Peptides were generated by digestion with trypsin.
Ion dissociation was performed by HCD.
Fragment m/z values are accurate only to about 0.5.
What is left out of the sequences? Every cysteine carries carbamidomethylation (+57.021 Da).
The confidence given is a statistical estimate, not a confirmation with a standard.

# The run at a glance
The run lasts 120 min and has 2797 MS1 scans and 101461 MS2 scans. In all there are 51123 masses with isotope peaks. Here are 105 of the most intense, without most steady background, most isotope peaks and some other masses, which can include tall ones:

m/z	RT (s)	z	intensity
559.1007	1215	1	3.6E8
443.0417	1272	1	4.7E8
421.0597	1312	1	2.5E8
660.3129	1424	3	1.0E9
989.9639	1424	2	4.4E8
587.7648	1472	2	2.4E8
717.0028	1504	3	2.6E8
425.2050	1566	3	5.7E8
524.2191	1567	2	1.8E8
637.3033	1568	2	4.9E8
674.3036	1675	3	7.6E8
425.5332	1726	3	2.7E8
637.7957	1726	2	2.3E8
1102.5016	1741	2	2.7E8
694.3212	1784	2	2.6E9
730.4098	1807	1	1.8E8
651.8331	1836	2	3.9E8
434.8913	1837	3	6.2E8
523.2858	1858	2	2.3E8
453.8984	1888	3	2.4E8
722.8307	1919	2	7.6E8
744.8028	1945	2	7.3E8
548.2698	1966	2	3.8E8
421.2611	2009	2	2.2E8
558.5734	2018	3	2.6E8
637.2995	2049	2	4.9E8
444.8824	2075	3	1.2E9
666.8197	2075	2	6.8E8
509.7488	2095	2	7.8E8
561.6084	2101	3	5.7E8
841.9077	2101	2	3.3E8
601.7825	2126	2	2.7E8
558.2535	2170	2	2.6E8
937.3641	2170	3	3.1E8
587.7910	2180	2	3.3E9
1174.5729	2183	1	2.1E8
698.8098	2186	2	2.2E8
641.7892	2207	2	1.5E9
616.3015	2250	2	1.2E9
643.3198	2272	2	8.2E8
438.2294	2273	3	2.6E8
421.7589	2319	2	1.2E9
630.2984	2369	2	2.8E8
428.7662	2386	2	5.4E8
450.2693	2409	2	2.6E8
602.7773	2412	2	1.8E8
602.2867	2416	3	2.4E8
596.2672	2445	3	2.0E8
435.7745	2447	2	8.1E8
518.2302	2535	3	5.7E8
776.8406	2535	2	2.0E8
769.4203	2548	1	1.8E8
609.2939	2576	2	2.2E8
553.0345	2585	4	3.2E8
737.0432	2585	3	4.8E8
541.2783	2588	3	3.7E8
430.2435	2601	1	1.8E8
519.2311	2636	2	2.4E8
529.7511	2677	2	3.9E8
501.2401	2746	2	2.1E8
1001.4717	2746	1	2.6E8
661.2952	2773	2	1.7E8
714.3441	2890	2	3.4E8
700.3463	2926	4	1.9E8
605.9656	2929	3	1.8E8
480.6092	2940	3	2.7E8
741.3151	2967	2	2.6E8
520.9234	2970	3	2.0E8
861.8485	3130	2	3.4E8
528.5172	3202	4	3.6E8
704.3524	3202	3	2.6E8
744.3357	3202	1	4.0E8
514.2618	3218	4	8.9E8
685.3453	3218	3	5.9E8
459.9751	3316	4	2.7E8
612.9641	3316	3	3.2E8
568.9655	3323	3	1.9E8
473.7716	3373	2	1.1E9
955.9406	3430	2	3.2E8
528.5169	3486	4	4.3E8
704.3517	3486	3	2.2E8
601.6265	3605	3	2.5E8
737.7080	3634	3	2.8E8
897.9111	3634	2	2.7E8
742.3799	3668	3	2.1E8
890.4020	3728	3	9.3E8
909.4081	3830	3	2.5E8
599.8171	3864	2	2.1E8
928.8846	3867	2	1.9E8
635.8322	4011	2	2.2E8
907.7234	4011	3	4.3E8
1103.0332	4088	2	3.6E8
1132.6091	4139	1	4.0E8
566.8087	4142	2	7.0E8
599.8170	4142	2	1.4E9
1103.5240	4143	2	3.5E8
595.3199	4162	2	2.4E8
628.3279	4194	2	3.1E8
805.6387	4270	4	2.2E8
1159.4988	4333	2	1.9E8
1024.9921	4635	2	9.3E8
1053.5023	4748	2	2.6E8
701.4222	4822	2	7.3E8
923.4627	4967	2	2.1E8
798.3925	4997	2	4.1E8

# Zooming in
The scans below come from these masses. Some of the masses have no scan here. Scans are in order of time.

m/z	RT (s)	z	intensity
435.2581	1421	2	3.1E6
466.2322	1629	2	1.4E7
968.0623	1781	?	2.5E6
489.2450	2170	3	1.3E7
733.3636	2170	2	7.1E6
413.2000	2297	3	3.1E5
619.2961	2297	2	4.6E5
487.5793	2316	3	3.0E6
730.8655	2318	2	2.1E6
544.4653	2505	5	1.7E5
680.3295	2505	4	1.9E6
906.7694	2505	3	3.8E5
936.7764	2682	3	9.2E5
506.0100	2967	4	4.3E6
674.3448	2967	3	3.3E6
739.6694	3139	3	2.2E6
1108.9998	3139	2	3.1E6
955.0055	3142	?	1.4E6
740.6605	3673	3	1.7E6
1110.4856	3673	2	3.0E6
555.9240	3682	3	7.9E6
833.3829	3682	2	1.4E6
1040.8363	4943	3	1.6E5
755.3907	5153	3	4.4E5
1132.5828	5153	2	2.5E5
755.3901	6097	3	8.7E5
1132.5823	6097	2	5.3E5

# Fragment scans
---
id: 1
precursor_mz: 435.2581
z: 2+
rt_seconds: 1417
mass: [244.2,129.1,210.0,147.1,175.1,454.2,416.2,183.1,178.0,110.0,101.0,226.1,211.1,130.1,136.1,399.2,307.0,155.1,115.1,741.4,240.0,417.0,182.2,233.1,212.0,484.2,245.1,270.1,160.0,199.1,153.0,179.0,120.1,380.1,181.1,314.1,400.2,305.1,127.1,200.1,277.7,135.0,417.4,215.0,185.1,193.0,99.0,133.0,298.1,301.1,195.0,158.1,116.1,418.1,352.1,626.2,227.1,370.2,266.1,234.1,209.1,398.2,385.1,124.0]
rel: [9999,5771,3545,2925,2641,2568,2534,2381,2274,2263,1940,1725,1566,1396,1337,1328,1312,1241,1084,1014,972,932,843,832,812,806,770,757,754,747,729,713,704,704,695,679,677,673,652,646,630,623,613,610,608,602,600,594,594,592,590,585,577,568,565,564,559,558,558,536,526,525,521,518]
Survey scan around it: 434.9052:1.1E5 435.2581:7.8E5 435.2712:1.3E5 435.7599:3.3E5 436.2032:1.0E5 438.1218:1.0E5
Candidates, best first:
* KATDPLPK | 99%
Annotated peaks: a(1) 101.0, y(1)-H2O 129.1, y(1) 147.1, b(2)-H2O 182.2, b(2)-NH3 183.1, y(2)-H2O 226.1, y(2) 244.2, b(3) 301.1, b(4)-H2O 398.2, b(4)-NH3 399.2, b(4) 416.2, b(4) isotope 417.0, y(4) 454.2, b(6) 626.2, y(7) 741.4

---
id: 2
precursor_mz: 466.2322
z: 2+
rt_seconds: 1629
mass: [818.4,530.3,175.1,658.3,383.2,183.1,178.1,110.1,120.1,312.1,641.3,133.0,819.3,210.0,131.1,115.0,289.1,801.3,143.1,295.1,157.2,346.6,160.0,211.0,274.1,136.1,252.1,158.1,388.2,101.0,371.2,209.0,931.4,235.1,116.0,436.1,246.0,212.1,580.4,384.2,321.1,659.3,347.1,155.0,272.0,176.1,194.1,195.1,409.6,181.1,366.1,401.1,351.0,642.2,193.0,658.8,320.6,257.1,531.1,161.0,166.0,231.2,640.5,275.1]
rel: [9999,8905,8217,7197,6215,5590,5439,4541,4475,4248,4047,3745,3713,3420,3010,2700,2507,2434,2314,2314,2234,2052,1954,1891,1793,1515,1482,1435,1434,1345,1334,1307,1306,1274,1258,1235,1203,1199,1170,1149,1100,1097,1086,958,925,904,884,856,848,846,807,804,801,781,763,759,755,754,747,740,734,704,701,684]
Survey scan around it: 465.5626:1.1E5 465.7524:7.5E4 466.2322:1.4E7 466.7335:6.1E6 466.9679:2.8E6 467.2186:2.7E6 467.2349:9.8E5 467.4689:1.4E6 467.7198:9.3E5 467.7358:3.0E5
Candidates, best first:
* ICQFAHR | 99%
Annotated peaks: imm. H 110.1, imm. F 120.1, y(1)-H2O 157.2, y(1) 175.1, a(2) 246.0, b(2) 274.1, y(2) 312.1, y(3) 383.2, y(4) 530.3, y(5)-H2O 640.5, y(5) 658.3, y(6)-NH3 801.3, y(6) 818.4, y(6) isotope 819.3

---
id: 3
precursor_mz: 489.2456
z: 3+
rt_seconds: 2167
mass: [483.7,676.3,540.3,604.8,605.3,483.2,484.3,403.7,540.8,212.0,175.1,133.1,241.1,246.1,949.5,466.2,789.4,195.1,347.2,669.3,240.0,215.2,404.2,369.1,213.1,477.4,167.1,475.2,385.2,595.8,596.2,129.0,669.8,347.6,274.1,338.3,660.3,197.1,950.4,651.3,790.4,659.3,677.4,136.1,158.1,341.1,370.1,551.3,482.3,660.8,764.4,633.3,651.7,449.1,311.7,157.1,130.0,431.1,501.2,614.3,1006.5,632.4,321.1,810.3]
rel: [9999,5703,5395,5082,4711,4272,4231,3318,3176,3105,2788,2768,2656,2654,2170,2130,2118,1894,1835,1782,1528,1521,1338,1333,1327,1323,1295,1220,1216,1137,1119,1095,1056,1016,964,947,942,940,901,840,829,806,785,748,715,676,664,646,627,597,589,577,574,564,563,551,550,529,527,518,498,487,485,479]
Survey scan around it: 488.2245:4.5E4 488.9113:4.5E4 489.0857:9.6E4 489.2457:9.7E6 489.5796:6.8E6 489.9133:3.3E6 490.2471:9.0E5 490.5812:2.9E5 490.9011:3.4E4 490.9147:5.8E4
Candidates, best first:
* QEELCLARQYR | 99%
Annotated peaks: imm. Y 136.1, y(1)-H2O 157.1, y(1)-NH3 158.1, y(1) 175.1, b(2)-H2O 240.0, b(2)-NH3 241.1, y(4)²⁺ 311.7, y(2)-NH3 321.1, y(2) 338.3, y(5)²⁺ 347.2, b(3)-H2O 369.1, y(6)²⁺ 404.2, y(3)-NH3 449.1, y(3) 466.2, b(4)-H2O 482.3, y(8)²⁺ 540.3, y(9)²⁺ 604.8, b(5) 660.3, y(10)²⁺ 669.3, y(6)-NH3 789.4, y(6)-NH3 isotope 790.4, y(7)-NH3 949.5, y(7)-NH3 isotope 950.4

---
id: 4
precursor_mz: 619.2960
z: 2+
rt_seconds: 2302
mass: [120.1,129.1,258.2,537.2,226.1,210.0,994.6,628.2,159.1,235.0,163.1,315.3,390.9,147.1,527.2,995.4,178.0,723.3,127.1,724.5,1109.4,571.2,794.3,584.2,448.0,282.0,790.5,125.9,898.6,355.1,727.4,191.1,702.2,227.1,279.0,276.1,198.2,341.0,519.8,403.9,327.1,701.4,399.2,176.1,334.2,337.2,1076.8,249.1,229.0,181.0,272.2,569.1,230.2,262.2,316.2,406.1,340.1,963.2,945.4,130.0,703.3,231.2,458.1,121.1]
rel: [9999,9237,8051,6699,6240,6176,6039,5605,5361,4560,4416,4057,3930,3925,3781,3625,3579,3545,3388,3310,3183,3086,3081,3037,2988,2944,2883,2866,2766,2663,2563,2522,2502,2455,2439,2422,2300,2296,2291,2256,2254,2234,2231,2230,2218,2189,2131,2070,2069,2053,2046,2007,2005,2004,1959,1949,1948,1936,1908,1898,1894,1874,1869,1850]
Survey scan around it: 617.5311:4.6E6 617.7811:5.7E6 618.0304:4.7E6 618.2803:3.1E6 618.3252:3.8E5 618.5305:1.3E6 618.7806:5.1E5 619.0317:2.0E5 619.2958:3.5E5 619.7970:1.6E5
Candidates, best first:
* KDAEAWFNEK | 99%
Annotated peaks: imm. F 120.1, y(1)-H2O 129.1, y(1) 147.1, imm. W 159.1, b(2)-H2O 226.1, b(5)²⁺ or y(2)-H2O 258.2, y(2) 276.1, b(3) 315.3, y(4) 537.2, b(6) 701.4, y(5) 723.3, y(6) 794.3, b(8)-NH3 945.4, y(8) 994.6, y(8) isotope 995.4, y(9) 1109.4

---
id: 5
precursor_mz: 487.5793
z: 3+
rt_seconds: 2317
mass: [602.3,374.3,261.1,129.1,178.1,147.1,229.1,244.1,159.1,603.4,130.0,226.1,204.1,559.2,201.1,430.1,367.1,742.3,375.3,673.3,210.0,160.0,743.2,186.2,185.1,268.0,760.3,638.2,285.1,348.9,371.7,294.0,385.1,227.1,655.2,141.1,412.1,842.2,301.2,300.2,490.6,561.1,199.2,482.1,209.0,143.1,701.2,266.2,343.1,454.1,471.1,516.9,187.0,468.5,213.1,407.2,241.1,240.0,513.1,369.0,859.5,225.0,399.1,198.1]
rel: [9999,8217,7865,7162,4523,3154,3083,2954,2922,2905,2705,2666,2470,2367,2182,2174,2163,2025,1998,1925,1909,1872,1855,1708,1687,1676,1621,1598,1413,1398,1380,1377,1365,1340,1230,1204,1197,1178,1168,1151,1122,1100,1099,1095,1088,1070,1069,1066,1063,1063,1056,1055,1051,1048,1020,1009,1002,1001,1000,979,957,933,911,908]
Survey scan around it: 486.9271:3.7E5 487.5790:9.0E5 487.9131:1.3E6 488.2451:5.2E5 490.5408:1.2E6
Candidates, best first:
* DKGEENSVIDLGGK | 99%
Annotated peaks: y(1)-H2O 129.1, y(1) 147.1, y(2) 204.1, b(2)-H2O 226.1, b(2) 244.1, y(3) 261.1, b(3) 301.2, y(4) 374.3, y(4) isotope 375.3, b(4) or b(8)²⁺ 430.1, b(5) 559.2, y(6) 602.3, y(6) isotope 603.4, b(6)-H2O 655.2, b(6) 673.3, b(7)-H2O 742.3, b(7) 760.3

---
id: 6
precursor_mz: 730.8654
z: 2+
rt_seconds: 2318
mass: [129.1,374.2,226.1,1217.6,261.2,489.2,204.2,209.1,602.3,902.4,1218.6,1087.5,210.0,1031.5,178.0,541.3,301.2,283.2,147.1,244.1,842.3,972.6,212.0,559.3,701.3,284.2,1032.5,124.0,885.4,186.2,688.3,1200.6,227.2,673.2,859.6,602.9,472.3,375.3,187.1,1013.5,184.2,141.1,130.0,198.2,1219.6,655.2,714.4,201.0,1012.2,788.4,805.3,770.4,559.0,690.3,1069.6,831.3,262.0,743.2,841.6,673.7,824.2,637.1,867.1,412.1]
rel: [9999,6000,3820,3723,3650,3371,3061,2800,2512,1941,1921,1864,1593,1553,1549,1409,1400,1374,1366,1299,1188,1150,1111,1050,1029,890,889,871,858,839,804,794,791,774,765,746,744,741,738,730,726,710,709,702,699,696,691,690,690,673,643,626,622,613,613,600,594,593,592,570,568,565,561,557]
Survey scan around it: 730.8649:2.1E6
The same neutral mass as scan 5, at another charge and at about the same time. Shared peaks include that scan's b(3), b(5), b(6), y(1), y(2), y(3), y(4) and y(6).
Candidates, best first:
* DKGEENSVIDLGGK | 99%
Annotated peaks: y(1)-H2O 129.1, y(1) 147.1, y(2)-H2O 186.2, y(2) 204.2, b(2)-H2O 226.1, b(2) 244.1, y(3) 261.2, b(3)-H2O 283.2, b(3) 301.2, y(4) 374.2, y(4) isotope 375.3, b(4)-H2O 412.1, y(5)-NH3 472.3, y(5) 489.2, b(5)-H2O 541.3, b(5) 559.3, y(6) 602.3, b(6)-H2O 655.2, b(6) 673.2, y(7) 701.3, b(7)-NH3 743.2, y(8)-H2O 770.4, y(8) 788.4, a(8) 831.3, b(8)-NH3 842.3, y(9)-NH3 885.4, y(9) 902.4, b(9) 972.6, y(10)-H2O 1013.5, y(10) 1031.5, y(10) isotope 1032.5, b(10)-H2O 1069.6, b(10) 1087.5, y(12) 1217.6, y(12) isotope 1218.6

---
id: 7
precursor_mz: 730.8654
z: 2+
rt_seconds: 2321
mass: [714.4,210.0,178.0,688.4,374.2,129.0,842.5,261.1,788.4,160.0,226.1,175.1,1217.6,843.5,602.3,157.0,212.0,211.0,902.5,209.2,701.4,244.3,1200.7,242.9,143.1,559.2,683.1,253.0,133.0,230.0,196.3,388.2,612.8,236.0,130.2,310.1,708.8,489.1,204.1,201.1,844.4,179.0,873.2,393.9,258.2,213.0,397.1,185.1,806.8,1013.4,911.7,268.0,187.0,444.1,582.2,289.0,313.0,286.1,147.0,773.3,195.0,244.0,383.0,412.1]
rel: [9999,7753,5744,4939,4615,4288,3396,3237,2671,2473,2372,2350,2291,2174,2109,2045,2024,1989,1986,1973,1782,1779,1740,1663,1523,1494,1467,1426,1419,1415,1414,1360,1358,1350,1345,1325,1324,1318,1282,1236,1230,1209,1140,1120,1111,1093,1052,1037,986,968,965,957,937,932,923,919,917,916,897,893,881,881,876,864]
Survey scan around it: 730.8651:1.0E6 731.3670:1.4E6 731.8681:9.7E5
Same precursor as scan 6 and at about the same time. Recurring here: scan 6's y(3), y(4), y(5), y(6), y(7), y(8), y(9) and y(12).
Candidates, best first:
* DKGEENSVIDLGGK | 99%
Annotated peaks: y(1)-H2O 129.0, y(1) 147.0, y(2) 204.1, b(2)-H2O 226.1, y(3) 261.1, y(4) 374.2, b(4)-H2O 412.1, y(5) 489.1, b(5) 559.2, y(6) 602.3, y(7) 701.4, y(8) 788.4, y(9) 902.5, y(12) 1217.6

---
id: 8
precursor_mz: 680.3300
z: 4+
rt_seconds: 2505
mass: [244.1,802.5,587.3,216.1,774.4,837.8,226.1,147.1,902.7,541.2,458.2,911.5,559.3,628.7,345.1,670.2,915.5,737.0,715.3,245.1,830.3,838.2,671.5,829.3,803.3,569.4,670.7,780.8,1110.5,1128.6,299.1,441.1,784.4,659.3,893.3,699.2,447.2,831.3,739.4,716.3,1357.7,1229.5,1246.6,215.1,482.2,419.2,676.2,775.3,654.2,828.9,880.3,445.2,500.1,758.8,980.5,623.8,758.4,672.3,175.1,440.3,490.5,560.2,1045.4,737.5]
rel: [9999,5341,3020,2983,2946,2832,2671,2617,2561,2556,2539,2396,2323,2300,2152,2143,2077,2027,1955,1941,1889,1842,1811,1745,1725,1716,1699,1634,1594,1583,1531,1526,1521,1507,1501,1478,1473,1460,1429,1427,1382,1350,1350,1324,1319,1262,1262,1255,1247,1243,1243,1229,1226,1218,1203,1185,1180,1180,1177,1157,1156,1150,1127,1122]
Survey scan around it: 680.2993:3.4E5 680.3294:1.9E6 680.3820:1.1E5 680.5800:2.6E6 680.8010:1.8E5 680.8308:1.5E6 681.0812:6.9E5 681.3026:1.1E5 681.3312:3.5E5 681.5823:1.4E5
Candidates, best first:
* KTSQLTDHSEETN(+0.98)SDELSKELTPK | 70%
* KTSQ(+0.98)LTDHSEETNSDELSKELTPK | 20%
Same sequence; the site is what is uncertain.
Annotated peaks (best match): y(1) 147.1, y(2)-H2O 226.1, y(2) 244.1, y(3) 345.1, b(4) 445.2, y(4) 458.2, b(5)-NH3 541.2, y(5) 587.3, y(11)²⁺ 623.8, b(11)²⁺ 628.7, b(6) 659.3, b(12)-H2O²⁺ 670.2, y(6) 715.3, b(13)²⁺ 737.0, b(7) 774.4, b(7) isotope 775.3, b(14)²⁺ 780.8, y(7)-H2O 784.4, y(7) 802.5, y(7) isotope 803.3, b(15)-H2O²⁺ 828.9, b(15)²⁺ 837.8, b(16)-H2O²⁺ or b(8)-H2O 893.3, b(16)²⁺ 902.7, b(8) 911.5, y(8) 915.5, b(9)-H2O 980.5, b(10)-NH3 1110.5, y(11) 1246.6, b(12) 1357.7

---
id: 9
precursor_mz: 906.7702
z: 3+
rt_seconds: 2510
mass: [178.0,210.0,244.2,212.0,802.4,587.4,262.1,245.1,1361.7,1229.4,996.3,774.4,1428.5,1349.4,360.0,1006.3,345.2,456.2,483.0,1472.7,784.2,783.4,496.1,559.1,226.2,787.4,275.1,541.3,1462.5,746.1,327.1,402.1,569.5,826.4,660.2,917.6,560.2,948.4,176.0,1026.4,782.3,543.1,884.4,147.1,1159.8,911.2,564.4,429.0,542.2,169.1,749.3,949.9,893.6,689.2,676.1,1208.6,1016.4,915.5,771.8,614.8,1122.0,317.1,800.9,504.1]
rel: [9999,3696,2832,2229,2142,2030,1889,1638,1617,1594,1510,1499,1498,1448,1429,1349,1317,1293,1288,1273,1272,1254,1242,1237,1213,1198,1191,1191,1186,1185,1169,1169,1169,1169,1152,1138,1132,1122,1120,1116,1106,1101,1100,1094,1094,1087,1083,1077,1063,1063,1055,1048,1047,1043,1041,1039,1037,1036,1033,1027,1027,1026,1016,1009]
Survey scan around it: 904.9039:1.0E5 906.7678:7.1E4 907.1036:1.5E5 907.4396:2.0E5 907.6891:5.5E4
Candidates, best first:
* KTSQLTDHSEETN(+0.98)SDELSKELTPK | 95%
Annotated peaks: y(1) 147.1, y(2)-H2O 226.2, y(2) 244.2, b(3) 317.1, y(3) 345.2, b(8)²⁺ 456.2, b(10)²⁺ 564.4, y(5) 587.4, b(7) 774.4, y(7) 802.4, y(8) 915.5, b(17)-H2O²⁺ 949.9, b(20)-H2O²⁺ 1122.0, y(12) 1361.7, b(13) 1472.7

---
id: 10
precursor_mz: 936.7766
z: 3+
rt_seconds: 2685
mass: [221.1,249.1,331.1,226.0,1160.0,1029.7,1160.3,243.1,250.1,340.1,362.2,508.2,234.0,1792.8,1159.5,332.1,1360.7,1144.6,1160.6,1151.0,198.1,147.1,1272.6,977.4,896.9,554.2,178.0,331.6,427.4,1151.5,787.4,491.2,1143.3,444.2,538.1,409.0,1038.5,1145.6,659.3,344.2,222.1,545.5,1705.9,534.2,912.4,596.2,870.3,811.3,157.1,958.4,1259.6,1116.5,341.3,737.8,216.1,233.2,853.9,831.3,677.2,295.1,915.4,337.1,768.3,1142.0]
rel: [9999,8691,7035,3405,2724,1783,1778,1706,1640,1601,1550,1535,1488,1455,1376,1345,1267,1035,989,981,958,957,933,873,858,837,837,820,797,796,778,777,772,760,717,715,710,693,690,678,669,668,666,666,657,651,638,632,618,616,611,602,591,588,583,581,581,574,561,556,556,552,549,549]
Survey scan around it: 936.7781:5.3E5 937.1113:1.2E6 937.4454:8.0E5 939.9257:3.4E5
Candidates, best first:
* TFLEPQNSVSSEETDDNKQNTLPSK | 99%
Annotated peaks: y(1) 147.1, y(2)-H2O 216.1, a(2) 221.1, y(2) 234.0, b(2) 249.1, y(3) 331.1, b(3)-H2O 344.2, b(3) 362.2, y(4) 444.2, b(4) 491.2, y(6) 659.3, y(7) 787.4, y(16)²⁺ 896.9, y(8) 915.4, y(9) 1029.7, y(10) 1144.6, y(10) isotope 1145.6, y(21)-NH3²⁺ or y(21)-H2O²⁺ 1151.0, y(21)²⁺ 1160.0, y(11) 1259.6, y(12) 1360.7, y(15) 1705.9, y(16) 1792.8

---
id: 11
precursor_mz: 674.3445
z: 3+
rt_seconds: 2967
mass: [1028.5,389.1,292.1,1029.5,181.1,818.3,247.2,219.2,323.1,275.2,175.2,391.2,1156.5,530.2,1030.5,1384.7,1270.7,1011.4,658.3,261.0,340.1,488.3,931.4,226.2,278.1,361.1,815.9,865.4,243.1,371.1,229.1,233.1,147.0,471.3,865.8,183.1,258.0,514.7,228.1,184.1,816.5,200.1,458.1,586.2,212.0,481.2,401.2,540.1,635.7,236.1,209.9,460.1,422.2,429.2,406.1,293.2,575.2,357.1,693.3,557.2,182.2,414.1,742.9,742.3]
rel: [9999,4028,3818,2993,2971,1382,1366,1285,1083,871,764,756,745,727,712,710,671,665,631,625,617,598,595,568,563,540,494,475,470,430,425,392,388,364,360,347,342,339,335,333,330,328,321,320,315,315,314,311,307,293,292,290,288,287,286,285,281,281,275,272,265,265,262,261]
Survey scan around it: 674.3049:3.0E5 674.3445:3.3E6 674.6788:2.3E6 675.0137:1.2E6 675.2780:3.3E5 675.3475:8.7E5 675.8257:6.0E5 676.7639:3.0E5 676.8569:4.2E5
Relative to scan 2, this peptide measures about 1089.56 Da heavier. The peaks in common include that scan's y(1), y(4), y(5) and y(6).
Candidates, best first:
* YQVFVNNKPICQFAHR | 99%
Annotated peaks: y(1) 175.2, b(2)-NH3 275.2, b(2) 292.1, b(3) 391.2, y(8)²⁺ 514.7, y(4) 530.2, y(10)²⁺ 635.7, y(5) 658.3, y(12)²⁺ 742.3, y(13)²⁺ 815.9, y(6) 818.3, b(7) 865.4, y(7) 931.4, y(8)-NH3 1011.4, y(8) 1028.5, y(8) isotope 1029.5, y(9) 1156.5, y(10) 1270.7, y(11) 1384.7

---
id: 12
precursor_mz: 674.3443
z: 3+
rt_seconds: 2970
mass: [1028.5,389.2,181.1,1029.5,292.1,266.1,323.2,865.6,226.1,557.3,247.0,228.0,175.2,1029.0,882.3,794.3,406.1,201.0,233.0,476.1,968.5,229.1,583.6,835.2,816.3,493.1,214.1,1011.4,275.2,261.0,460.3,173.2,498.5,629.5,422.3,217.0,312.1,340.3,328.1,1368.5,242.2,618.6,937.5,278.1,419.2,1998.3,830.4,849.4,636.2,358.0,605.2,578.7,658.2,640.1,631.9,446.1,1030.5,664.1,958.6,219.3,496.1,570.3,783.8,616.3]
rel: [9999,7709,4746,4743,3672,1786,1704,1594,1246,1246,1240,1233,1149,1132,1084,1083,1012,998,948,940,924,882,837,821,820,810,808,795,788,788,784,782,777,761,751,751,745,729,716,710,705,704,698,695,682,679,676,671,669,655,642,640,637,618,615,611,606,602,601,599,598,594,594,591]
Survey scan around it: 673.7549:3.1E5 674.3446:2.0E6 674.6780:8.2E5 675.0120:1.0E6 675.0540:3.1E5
The same precursor as scan 11 and at about the same time. The peaks in common include that scan's b(2), y(1), y(8), y(10)²⁺ and y(13)²⁺.
Candidates, best first:
* YQVFVNNKPICQFAHR | 99%
Annotated peaks: y(1) 175.2, y(4)²⁺ 266.1, b(2)-NH3 275.2, b(2) 292.1, y(2) 312.1, y(10)²⁺ 636.2, y(13)²⁺ 816.3, y(14)²⁺ or b(7) 865.6, y(8) 1028.5

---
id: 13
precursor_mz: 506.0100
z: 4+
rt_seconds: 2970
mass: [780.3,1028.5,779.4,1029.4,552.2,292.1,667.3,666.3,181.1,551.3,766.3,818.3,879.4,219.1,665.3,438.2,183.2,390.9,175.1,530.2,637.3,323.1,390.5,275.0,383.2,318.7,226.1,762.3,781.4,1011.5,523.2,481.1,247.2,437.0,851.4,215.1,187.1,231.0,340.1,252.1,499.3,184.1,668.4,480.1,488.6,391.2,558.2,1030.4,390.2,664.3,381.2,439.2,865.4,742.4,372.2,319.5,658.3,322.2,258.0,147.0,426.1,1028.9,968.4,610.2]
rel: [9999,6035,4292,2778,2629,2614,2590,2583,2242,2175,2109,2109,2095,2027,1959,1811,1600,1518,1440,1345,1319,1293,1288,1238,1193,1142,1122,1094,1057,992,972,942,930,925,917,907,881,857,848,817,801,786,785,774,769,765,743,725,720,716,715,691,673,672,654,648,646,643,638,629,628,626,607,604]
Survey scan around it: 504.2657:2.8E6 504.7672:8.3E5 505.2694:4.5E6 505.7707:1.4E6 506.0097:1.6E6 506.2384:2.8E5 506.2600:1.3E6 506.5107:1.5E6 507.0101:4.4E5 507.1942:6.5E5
The same neutral mass as scan 12, at another charge and at about the same time. Shared peaks include scan 12's b(2), y(1) and y(8).
Candidates, best first:
* YQVFVNNKPICQFAHR | 99%
Annotated peaks: y(1) 175.1, b(2)-NH3 275.0, b(2) 292.1, y(3) 383.2, b(3) 391.2, y(4) 530.2, b(5) 637.3, y(5) 658.3, y(12)²⁺ 742.4, y(6) 818.3, y(8) 1028.5

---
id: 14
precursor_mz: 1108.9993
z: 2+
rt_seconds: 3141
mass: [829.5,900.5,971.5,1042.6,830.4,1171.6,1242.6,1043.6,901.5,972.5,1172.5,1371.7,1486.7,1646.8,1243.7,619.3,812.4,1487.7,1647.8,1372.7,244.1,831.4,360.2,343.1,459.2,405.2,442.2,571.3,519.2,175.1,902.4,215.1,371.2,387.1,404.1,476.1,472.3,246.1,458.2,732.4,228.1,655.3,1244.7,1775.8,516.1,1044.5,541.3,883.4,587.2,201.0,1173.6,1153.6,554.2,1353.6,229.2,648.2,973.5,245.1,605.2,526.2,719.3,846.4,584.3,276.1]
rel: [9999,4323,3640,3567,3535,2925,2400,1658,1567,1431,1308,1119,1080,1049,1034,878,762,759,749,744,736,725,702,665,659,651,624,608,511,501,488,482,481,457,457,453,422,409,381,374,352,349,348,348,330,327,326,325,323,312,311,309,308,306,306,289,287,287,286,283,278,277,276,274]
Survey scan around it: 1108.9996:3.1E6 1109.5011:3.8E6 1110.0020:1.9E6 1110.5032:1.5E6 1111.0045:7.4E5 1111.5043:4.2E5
Candidates, best first:
* VDINECDEAEAAAPLCVNAR | 99%
Annotated peaks: y(1) 175.1, b(2) 215.1, y(2)-H2O 228.1, y(2) 246.1, y(3)-NH3 343.1, y(3) 360.2, b(4) 442.2, y(4) 459.2, b(5)-NH3 554.2, b(5) 571.3, y(5) 619.3, y(6) 732.4, y(7)-NH3 812.4, y(7) 829.5, y(7) isotope 830.4, b(7) 846.4, y(8)-NH3 883.4, y(8) 900.5, y(8) isotope 901.5, y(9) 971.5, y(9) isotope 972.5, y(10) 1042.6, y(10) isotope 1043.6, y(11)-H2O 1153.6, y(11) 1171.6, y(11) isotope 1172.5, y(12) 1242.6, y(12) isotope 1243.7, y(13)-H2O 1353.6, y(13) 1371.7, y(13) isotope 1372.7, y(14) 1486.7, y(14) isotope 1487.7, y(15) 1646.8, y(15) isotope 1647.8, y(16) 1775.8

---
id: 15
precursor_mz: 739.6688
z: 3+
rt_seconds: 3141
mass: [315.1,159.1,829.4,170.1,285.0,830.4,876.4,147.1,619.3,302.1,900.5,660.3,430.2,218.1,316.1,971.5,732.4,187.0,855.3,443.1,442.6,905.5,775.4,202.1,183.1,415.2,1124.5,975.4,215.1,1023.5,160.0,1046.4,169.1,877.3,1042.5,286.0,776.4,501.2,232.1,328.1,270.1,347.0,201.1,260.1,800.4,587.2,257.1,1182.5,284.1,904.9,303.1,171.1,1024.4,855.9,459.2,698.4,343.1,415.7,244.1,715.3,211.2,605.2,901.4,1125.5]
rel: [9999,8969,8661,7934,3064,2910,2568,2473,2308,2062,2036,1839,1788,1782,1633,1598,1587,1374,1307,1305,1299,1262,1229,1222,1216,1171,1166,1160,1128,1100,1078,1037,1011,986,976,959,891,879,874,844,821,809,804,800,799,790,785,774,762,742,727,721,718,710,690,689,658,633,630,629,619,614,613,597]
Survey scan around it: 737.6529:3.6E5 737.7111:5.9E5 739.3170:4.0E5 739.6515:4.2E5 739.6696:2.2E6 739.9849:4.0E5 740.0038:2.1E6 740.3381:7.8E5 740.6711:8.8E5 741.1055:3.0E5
Same neutral mass as scan 14, at another charge and at about the same time. Recurring here: that scan's b(2), y(4), y(5), y(6), y(7), y(8), y(9) and y(10).
Candidates, best first:
* VDINECDEAEAAAPLCVNAR | 99%
Annotated peaks: a(2) 187.0, b(2) 215.1, b(3) 328.1, y(3)-NH3 343.1, y(7)²⁺ 415.2, y(4) 459.2, y(5) 619.3, y(6)-NH3 715.3, y(6) 732.4, y(7) 829.4, y(7) isotope 830.4, y(8) 900.5, y(8) isotope 901.4, y(9) 971.5, b(8) 975.4, y(10) 1042.5, b(9) 1046.4

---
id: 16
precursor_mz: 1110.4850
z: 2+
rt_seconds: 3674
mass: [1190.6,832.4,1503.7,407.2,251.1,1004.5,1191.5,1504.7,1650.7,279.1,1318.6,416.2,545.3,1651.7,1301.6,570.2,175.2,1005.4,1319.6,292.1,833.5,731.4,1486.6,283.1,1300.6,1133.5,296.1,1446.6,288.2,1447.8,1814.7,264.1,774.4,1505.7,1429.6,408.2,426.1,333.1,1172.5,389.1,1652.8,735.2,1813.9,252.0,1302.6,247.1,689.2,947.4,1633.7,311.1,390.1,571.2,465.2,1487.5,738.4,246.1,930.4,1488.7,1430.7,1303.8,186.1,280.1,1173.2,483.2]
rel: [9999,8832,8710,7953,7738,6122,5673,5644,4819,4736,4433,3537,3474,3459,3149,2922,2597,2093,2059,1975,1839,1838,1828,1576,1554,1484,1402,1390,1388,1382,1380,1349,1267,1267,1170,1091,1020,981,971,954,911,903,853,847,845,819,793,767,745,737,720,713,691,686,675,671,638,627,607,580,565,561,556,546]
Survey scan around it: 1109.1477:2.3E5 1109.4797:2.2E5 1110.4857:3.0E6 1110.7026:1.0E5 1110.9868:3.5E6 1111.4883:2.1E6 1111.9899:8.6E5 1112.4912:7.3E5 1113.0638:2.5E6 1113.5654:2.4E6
Candidates, best first:
* DYQYFGQQGEGDTWEQLR | 99%
Annotated peaks: y(1) 175.2, a(2) 251.1, b(2) 279.1, y(2) 288.2, b(3)-H2O 389.1, b(3) 407.2, b(3) isotope 408.2, y(3) 416.2, y(4) 545.3, b(4) 570.2, b(4) isotope 571.2, a(5) 689.2, y(5) 731.4, b(6) 774.4, y(6) 832.4, y(6) isotope 833.5, y(7)-NH3 930.4, y(7) 947.4, y(8) 1004.5, y(8) isotope 1005.4, y(9) 1133.5, y(10)-H2O 1172.5, y(10) 1190.6, y(10) isotope 1191.5, y(11)-H2O 1300.6, y(11)-NH3 1301.6, y(11)-NH3 isotope 1302.6, y(11) 1318.6, y(11) isotope 1319.6, y(12)-NH3 1429.6, y(12)-NH3 isotope 1430.7, y(12) 1446.6, y(12) isotope 1447.8, y(13)-NH3 1486.6, y(13)-NH3 isotope 1487.5, y(13) 1503.7, y(13) isotope 1504.7, y(14)-NH3 1633.7, y(14) 1650.7, y(14) isotope 1651.7, y(15) 1813.9

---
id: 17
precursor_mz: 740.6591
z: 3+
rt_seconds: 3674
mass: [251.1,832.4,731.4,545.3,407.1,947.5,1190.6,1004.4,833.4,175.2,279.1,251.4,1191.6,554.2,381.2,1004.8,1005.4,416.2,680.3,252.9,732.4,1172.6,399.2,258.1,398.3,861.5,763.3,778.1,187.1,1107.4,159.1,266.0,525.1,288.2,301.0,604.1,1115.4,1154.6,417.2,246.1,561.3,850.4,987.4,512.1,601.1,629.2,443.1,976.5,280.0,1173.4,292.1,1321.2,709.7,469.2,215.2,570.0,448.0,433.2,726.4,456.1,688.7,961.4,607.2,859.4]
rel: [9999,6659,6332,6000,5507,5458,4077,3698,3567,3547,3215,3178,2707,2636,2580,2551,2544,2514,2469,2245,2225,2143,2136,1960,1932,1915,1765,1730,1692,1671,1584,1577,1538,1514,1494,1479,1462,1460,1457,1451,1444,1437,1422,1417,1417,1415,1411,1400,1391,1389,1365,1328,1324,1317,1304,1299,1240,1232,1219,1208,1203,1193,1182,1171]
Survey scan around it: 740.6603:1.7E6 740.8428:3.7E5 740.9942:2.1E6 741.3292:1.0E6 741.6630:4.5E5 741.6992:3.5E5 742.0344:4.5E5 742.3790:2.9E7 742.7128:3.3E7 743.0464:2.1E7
Same neutral mass as scan 16, at another charge and at about the same time. The peaks in common include that scan's y(2), y(3), y(4), y(5), y(6), y(7), y(8) and y(10).
Candidates, best first:
* DYQYFGQQGEGDTWEQLR | 99%
Annotated peaks: imm. W 159.1, y(1) 175.2, a(2) 251.1, b(2) 279.1, y(2) 288.2, y(3)-H2O 398.3, b(3) 407.1, y(3) 416.2, y(4) 545.3, y(5) 731.4, y(5) isotope 732.4, y(6) 832.4, y(6) isotope 833.4, y(7) 947.5, y(8)-NH3 987.4, y(8) 1004.4, y(10)-H2O 1172.6, y(10)-H2O isotope 1173.4, y(10) 1190.6, y(10) isotope 1191.6

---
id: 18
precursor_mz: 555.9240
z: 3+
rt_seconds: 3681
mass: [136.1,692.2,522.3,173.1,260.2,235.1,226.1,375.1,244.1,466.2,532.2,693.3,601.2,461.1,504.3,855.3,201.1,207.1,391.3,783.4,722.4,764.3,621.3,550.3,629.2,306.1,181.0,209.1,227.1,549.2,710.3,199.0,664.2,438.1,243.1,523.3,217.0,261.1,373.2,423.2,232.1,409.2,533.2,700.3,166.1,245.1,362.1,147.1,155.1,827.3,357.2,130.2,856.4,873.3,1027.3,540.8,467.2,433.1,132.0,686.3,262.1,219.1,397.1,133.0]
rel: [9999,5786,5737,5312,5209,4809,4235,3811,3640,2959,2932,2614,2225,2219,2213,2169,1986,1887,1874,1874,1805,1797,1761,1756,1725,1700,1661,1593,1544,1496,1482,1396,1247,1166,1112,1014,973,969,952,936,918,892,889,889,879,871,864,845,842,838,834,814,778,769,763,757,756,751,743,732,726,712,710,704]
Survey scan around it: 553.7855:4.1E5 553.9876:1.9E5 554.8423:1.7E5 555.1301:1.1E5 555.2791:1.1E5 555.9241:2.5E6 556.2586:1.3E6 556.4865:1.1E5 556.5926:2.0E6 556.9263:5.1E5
Candidates, best first:
* EDPHACYATVFDKL | 99%
Annotated peaks: y(1) 132.0, imm. Y 136.1, a(2) 217.0, y(2)-NH3 243.1, y(2) 260.2, y(3)-H2O 357.2, y(3) 375.1, y(7)²⁺ 397.1, b(4)-H2O 461.1, y(4)-H2O 504.3, y(4) 522.3, b(5)-H2O 532.2, b(5)-H2O isotope 533.2, b(5) 550.3, y(5) 621.3, b(6)-H2O 692.2, b(6)-H2O isotope 693.3, b(6) 710.3, y(6) 722.4, b(7)-H2O 855.3, b(7)-H2O isotope 856.4, b(7) 873.3, b(9)-H2O 1027.3

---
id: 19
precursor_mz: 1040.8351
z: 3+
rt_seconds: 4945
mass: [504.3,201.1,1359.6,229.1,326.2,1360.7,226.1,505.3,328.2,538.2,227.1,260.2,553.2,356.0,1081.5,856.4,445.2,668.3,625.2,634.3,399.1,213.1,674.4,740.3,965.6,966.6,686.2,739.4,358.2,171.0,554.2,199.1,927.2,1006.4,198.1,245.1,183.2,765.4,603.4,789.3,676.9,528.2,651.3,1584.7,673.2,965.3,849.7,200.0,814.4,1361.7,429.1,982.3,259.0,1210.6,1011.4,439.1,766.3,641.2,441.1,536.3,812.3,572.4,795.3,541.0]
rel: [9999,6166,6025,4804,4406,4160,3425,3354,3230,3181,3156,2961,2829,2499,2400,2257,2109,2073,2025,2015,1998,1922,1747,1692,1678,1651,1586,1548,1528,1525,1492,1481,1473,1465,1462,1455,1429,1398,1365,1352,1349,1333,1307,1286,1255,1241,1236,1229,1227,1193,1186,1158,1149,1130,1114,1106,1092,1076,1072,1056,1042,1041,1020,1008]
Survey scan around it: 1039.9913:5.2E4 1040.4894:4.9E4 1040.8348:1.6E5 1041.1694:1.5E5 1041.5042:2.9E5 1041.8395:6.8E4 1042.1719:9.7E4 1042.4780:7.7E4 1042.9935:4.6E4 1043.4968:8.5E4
Candidates, best first:
* DLVAEEDPDPLDLNPQPEESQDAVPFLK | 90%
Annotated peaks: a(2) 201.1, b(2) 229.1, y(2) 260.2, b(3) 328.2, b(4) 399.1, y(4) 504.3, y(4) isotope 505.3, b(5) 528.2, y(5) 603.4, y(6) 674.4, y(7) 789.3, y(18)-H2O²⁺ 1011.4, b(10) 1081.5, y(12) 1359.6, y(12) isotope 1360.7, y(14) 1584.7

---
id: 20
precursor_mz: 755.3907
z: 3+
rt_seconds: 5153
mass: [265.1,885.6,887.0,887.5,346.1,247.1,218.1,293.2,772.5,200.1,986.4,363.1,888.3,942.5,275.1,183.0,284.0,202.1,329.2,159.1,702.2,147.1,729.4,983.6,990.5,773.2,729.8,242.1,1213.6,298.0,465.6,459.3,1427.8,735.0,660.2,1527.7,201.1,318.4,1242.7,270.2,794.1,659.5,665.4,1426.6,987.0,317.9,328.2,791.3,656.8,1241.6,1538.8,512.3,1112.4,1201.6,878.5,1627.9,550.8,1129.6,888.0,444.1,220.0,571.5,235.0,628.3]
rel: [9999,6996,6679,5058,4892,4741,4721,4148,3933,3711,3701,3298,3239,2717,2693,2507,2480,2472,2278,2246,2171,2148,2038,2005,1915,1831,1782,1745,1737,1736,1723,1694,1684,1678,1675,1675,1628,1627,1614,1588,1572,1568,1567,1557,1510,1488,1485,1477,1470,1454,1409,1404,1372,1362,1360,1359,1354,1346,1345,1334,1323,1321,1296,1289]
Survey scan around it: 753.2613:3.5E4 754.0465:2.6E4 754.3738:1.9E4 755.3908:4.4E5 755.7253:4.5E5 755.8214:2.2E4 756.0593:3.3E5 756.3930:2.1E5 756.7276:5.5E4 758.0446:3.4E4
Candidates, best first:
* EYAQWEEATRN(+0.98)LLSLLQAK | 95%
Annotated peaks: y(1) 147.1, imm. W 159.1, y(2)-H2O 200.1, y(2) 218.1, a(2) 265.1, b(2)-H2O 275.1, b(2) 293.2, y(3)-H2O 328.2, y(3)-NH3 329.2, y(3) 346.1, y(4) 459.3, y(6) 659.5, b(5)-H2O 660.2, y(12)²⁺ 665.4, y(13)²⁺ 729.4, y(7) 772.5, y(14)²⁺ 794.1, y(8) 885.6, y(15)²⁺ 887.0, y(9)-NH3 983.6, y(17)²⁺ 986.4

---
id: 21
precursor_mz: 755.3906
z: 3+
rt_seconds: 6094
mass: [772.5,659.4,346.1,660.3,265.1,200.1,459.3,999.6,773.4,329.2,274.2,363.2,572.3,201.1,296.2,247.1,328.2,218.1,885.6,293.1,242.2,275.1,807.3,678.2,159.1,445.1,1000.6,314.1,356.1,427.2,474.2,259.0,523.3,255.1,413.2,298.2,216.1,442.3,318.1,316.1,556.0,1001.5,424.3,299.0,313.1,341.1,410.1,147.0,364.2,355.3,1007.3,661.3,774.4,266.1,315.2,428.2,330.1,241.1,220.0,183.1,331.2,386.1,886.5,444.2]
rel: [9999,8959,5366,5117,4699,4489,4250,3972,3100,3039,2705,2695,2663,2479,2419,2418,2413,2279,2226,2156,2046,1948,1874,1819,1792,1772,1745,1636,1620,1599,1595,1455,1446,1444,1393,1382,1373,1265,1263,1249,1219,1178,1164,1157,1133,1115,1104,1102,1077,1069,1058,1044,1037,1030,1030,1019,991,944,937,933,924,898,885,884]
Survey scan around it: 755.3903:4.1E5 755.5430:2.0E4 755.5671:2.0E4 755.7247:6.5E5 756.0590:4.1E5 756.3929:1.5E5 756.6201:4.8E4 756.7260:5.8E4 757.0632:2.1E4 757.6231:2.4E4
The same precursor as scan 20, but 16 min later. Shared peaks include that scan's b(2), y(1), y(2), y(3), y(4), y(6), y(7) and y(8).
Candidates, best first:
* EYAQWEEATRN(+0.98)LLSLLQAK | 90%
Annotated peaks: y(1) 147.0, imm. W 159.1, y(2)-H2O 200.1, y(2) 218.1, a(2) 265.1, b(2) 293.1, y(3)-H2O 328.2, y(3)-NH3 329.2, y(3) 346.1, y(4)-NH3 442.3, y(4) 459.3, b(4)-H2O 474.2, y(5) 572.3, y(6) 659.4, y(6) isotope 660.3, b(5) 678.2, y(7) 772.5, y(7) isotope 773.4, b(6) 807.3, y(8) 885.6, y(8) isotope 886.5, b(8) 1007.3

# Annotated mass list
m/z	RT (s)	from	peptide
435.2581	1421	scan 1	KATDPLPK
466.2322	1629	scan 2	ICQFAHR
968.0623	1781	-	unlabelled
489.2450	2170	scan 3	QEELCLARQYR
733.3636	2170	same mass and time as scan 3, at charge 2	QEELCLARQYR
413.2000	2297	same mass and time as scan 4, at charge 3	KDAEAWFNEK
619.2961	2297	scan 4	KDAEAWFNEK
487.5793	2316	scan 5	DKGEENSVIDLGGK
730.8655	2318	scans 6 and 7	DKGEENSVIDLGGK
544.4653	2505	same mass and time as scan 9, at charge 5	KTSQLTDHSEETN(+0.98)SDELSKELTPK
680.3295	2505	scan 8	KTSQLTDHSEETN(+0.98)SDELSKELTPK (site uncertain)
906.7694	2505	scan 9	KTSQLTDHSEETN(+0.98)SDELSKELTPK
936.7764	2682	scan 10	TFLEPQNSVSSEETDDNKQNTLPSK
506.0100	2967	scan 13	YQVFVNNKPICQFAHR
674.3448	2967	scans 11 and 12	YQVFVNNKPICQFAHR
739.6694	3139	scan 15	VDINECDEAEAAAPLCVNAR
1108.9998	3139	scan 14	VDINECDEAEAAAPLCVNAR
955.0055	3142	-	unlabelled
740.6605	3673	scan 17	DYQYFGQQGEGDTWEQLR
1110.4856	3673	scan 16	DYQYFGQQGEGDTWEQLR
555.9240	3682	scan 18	EDPHACYATVFDKL
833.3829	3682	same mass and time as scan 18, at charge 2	EDPHACYATVFDKL
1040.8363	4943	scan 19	DLVAEEDPDPLDLNPQPEESQDAVPFLK
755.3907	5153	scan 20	EYAQWEEATRN(+0.98)LLSLLQAK
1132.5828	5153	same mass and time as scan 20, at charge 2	EYAQWEEATRN(+0.98)LLSLLQAK
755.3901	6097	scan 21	EYAQWEEATRN(+0.98)LLSLLQAK
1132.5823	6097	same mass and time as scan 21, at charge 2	EYAQWEEATRN(+0.98)LLSLLQAK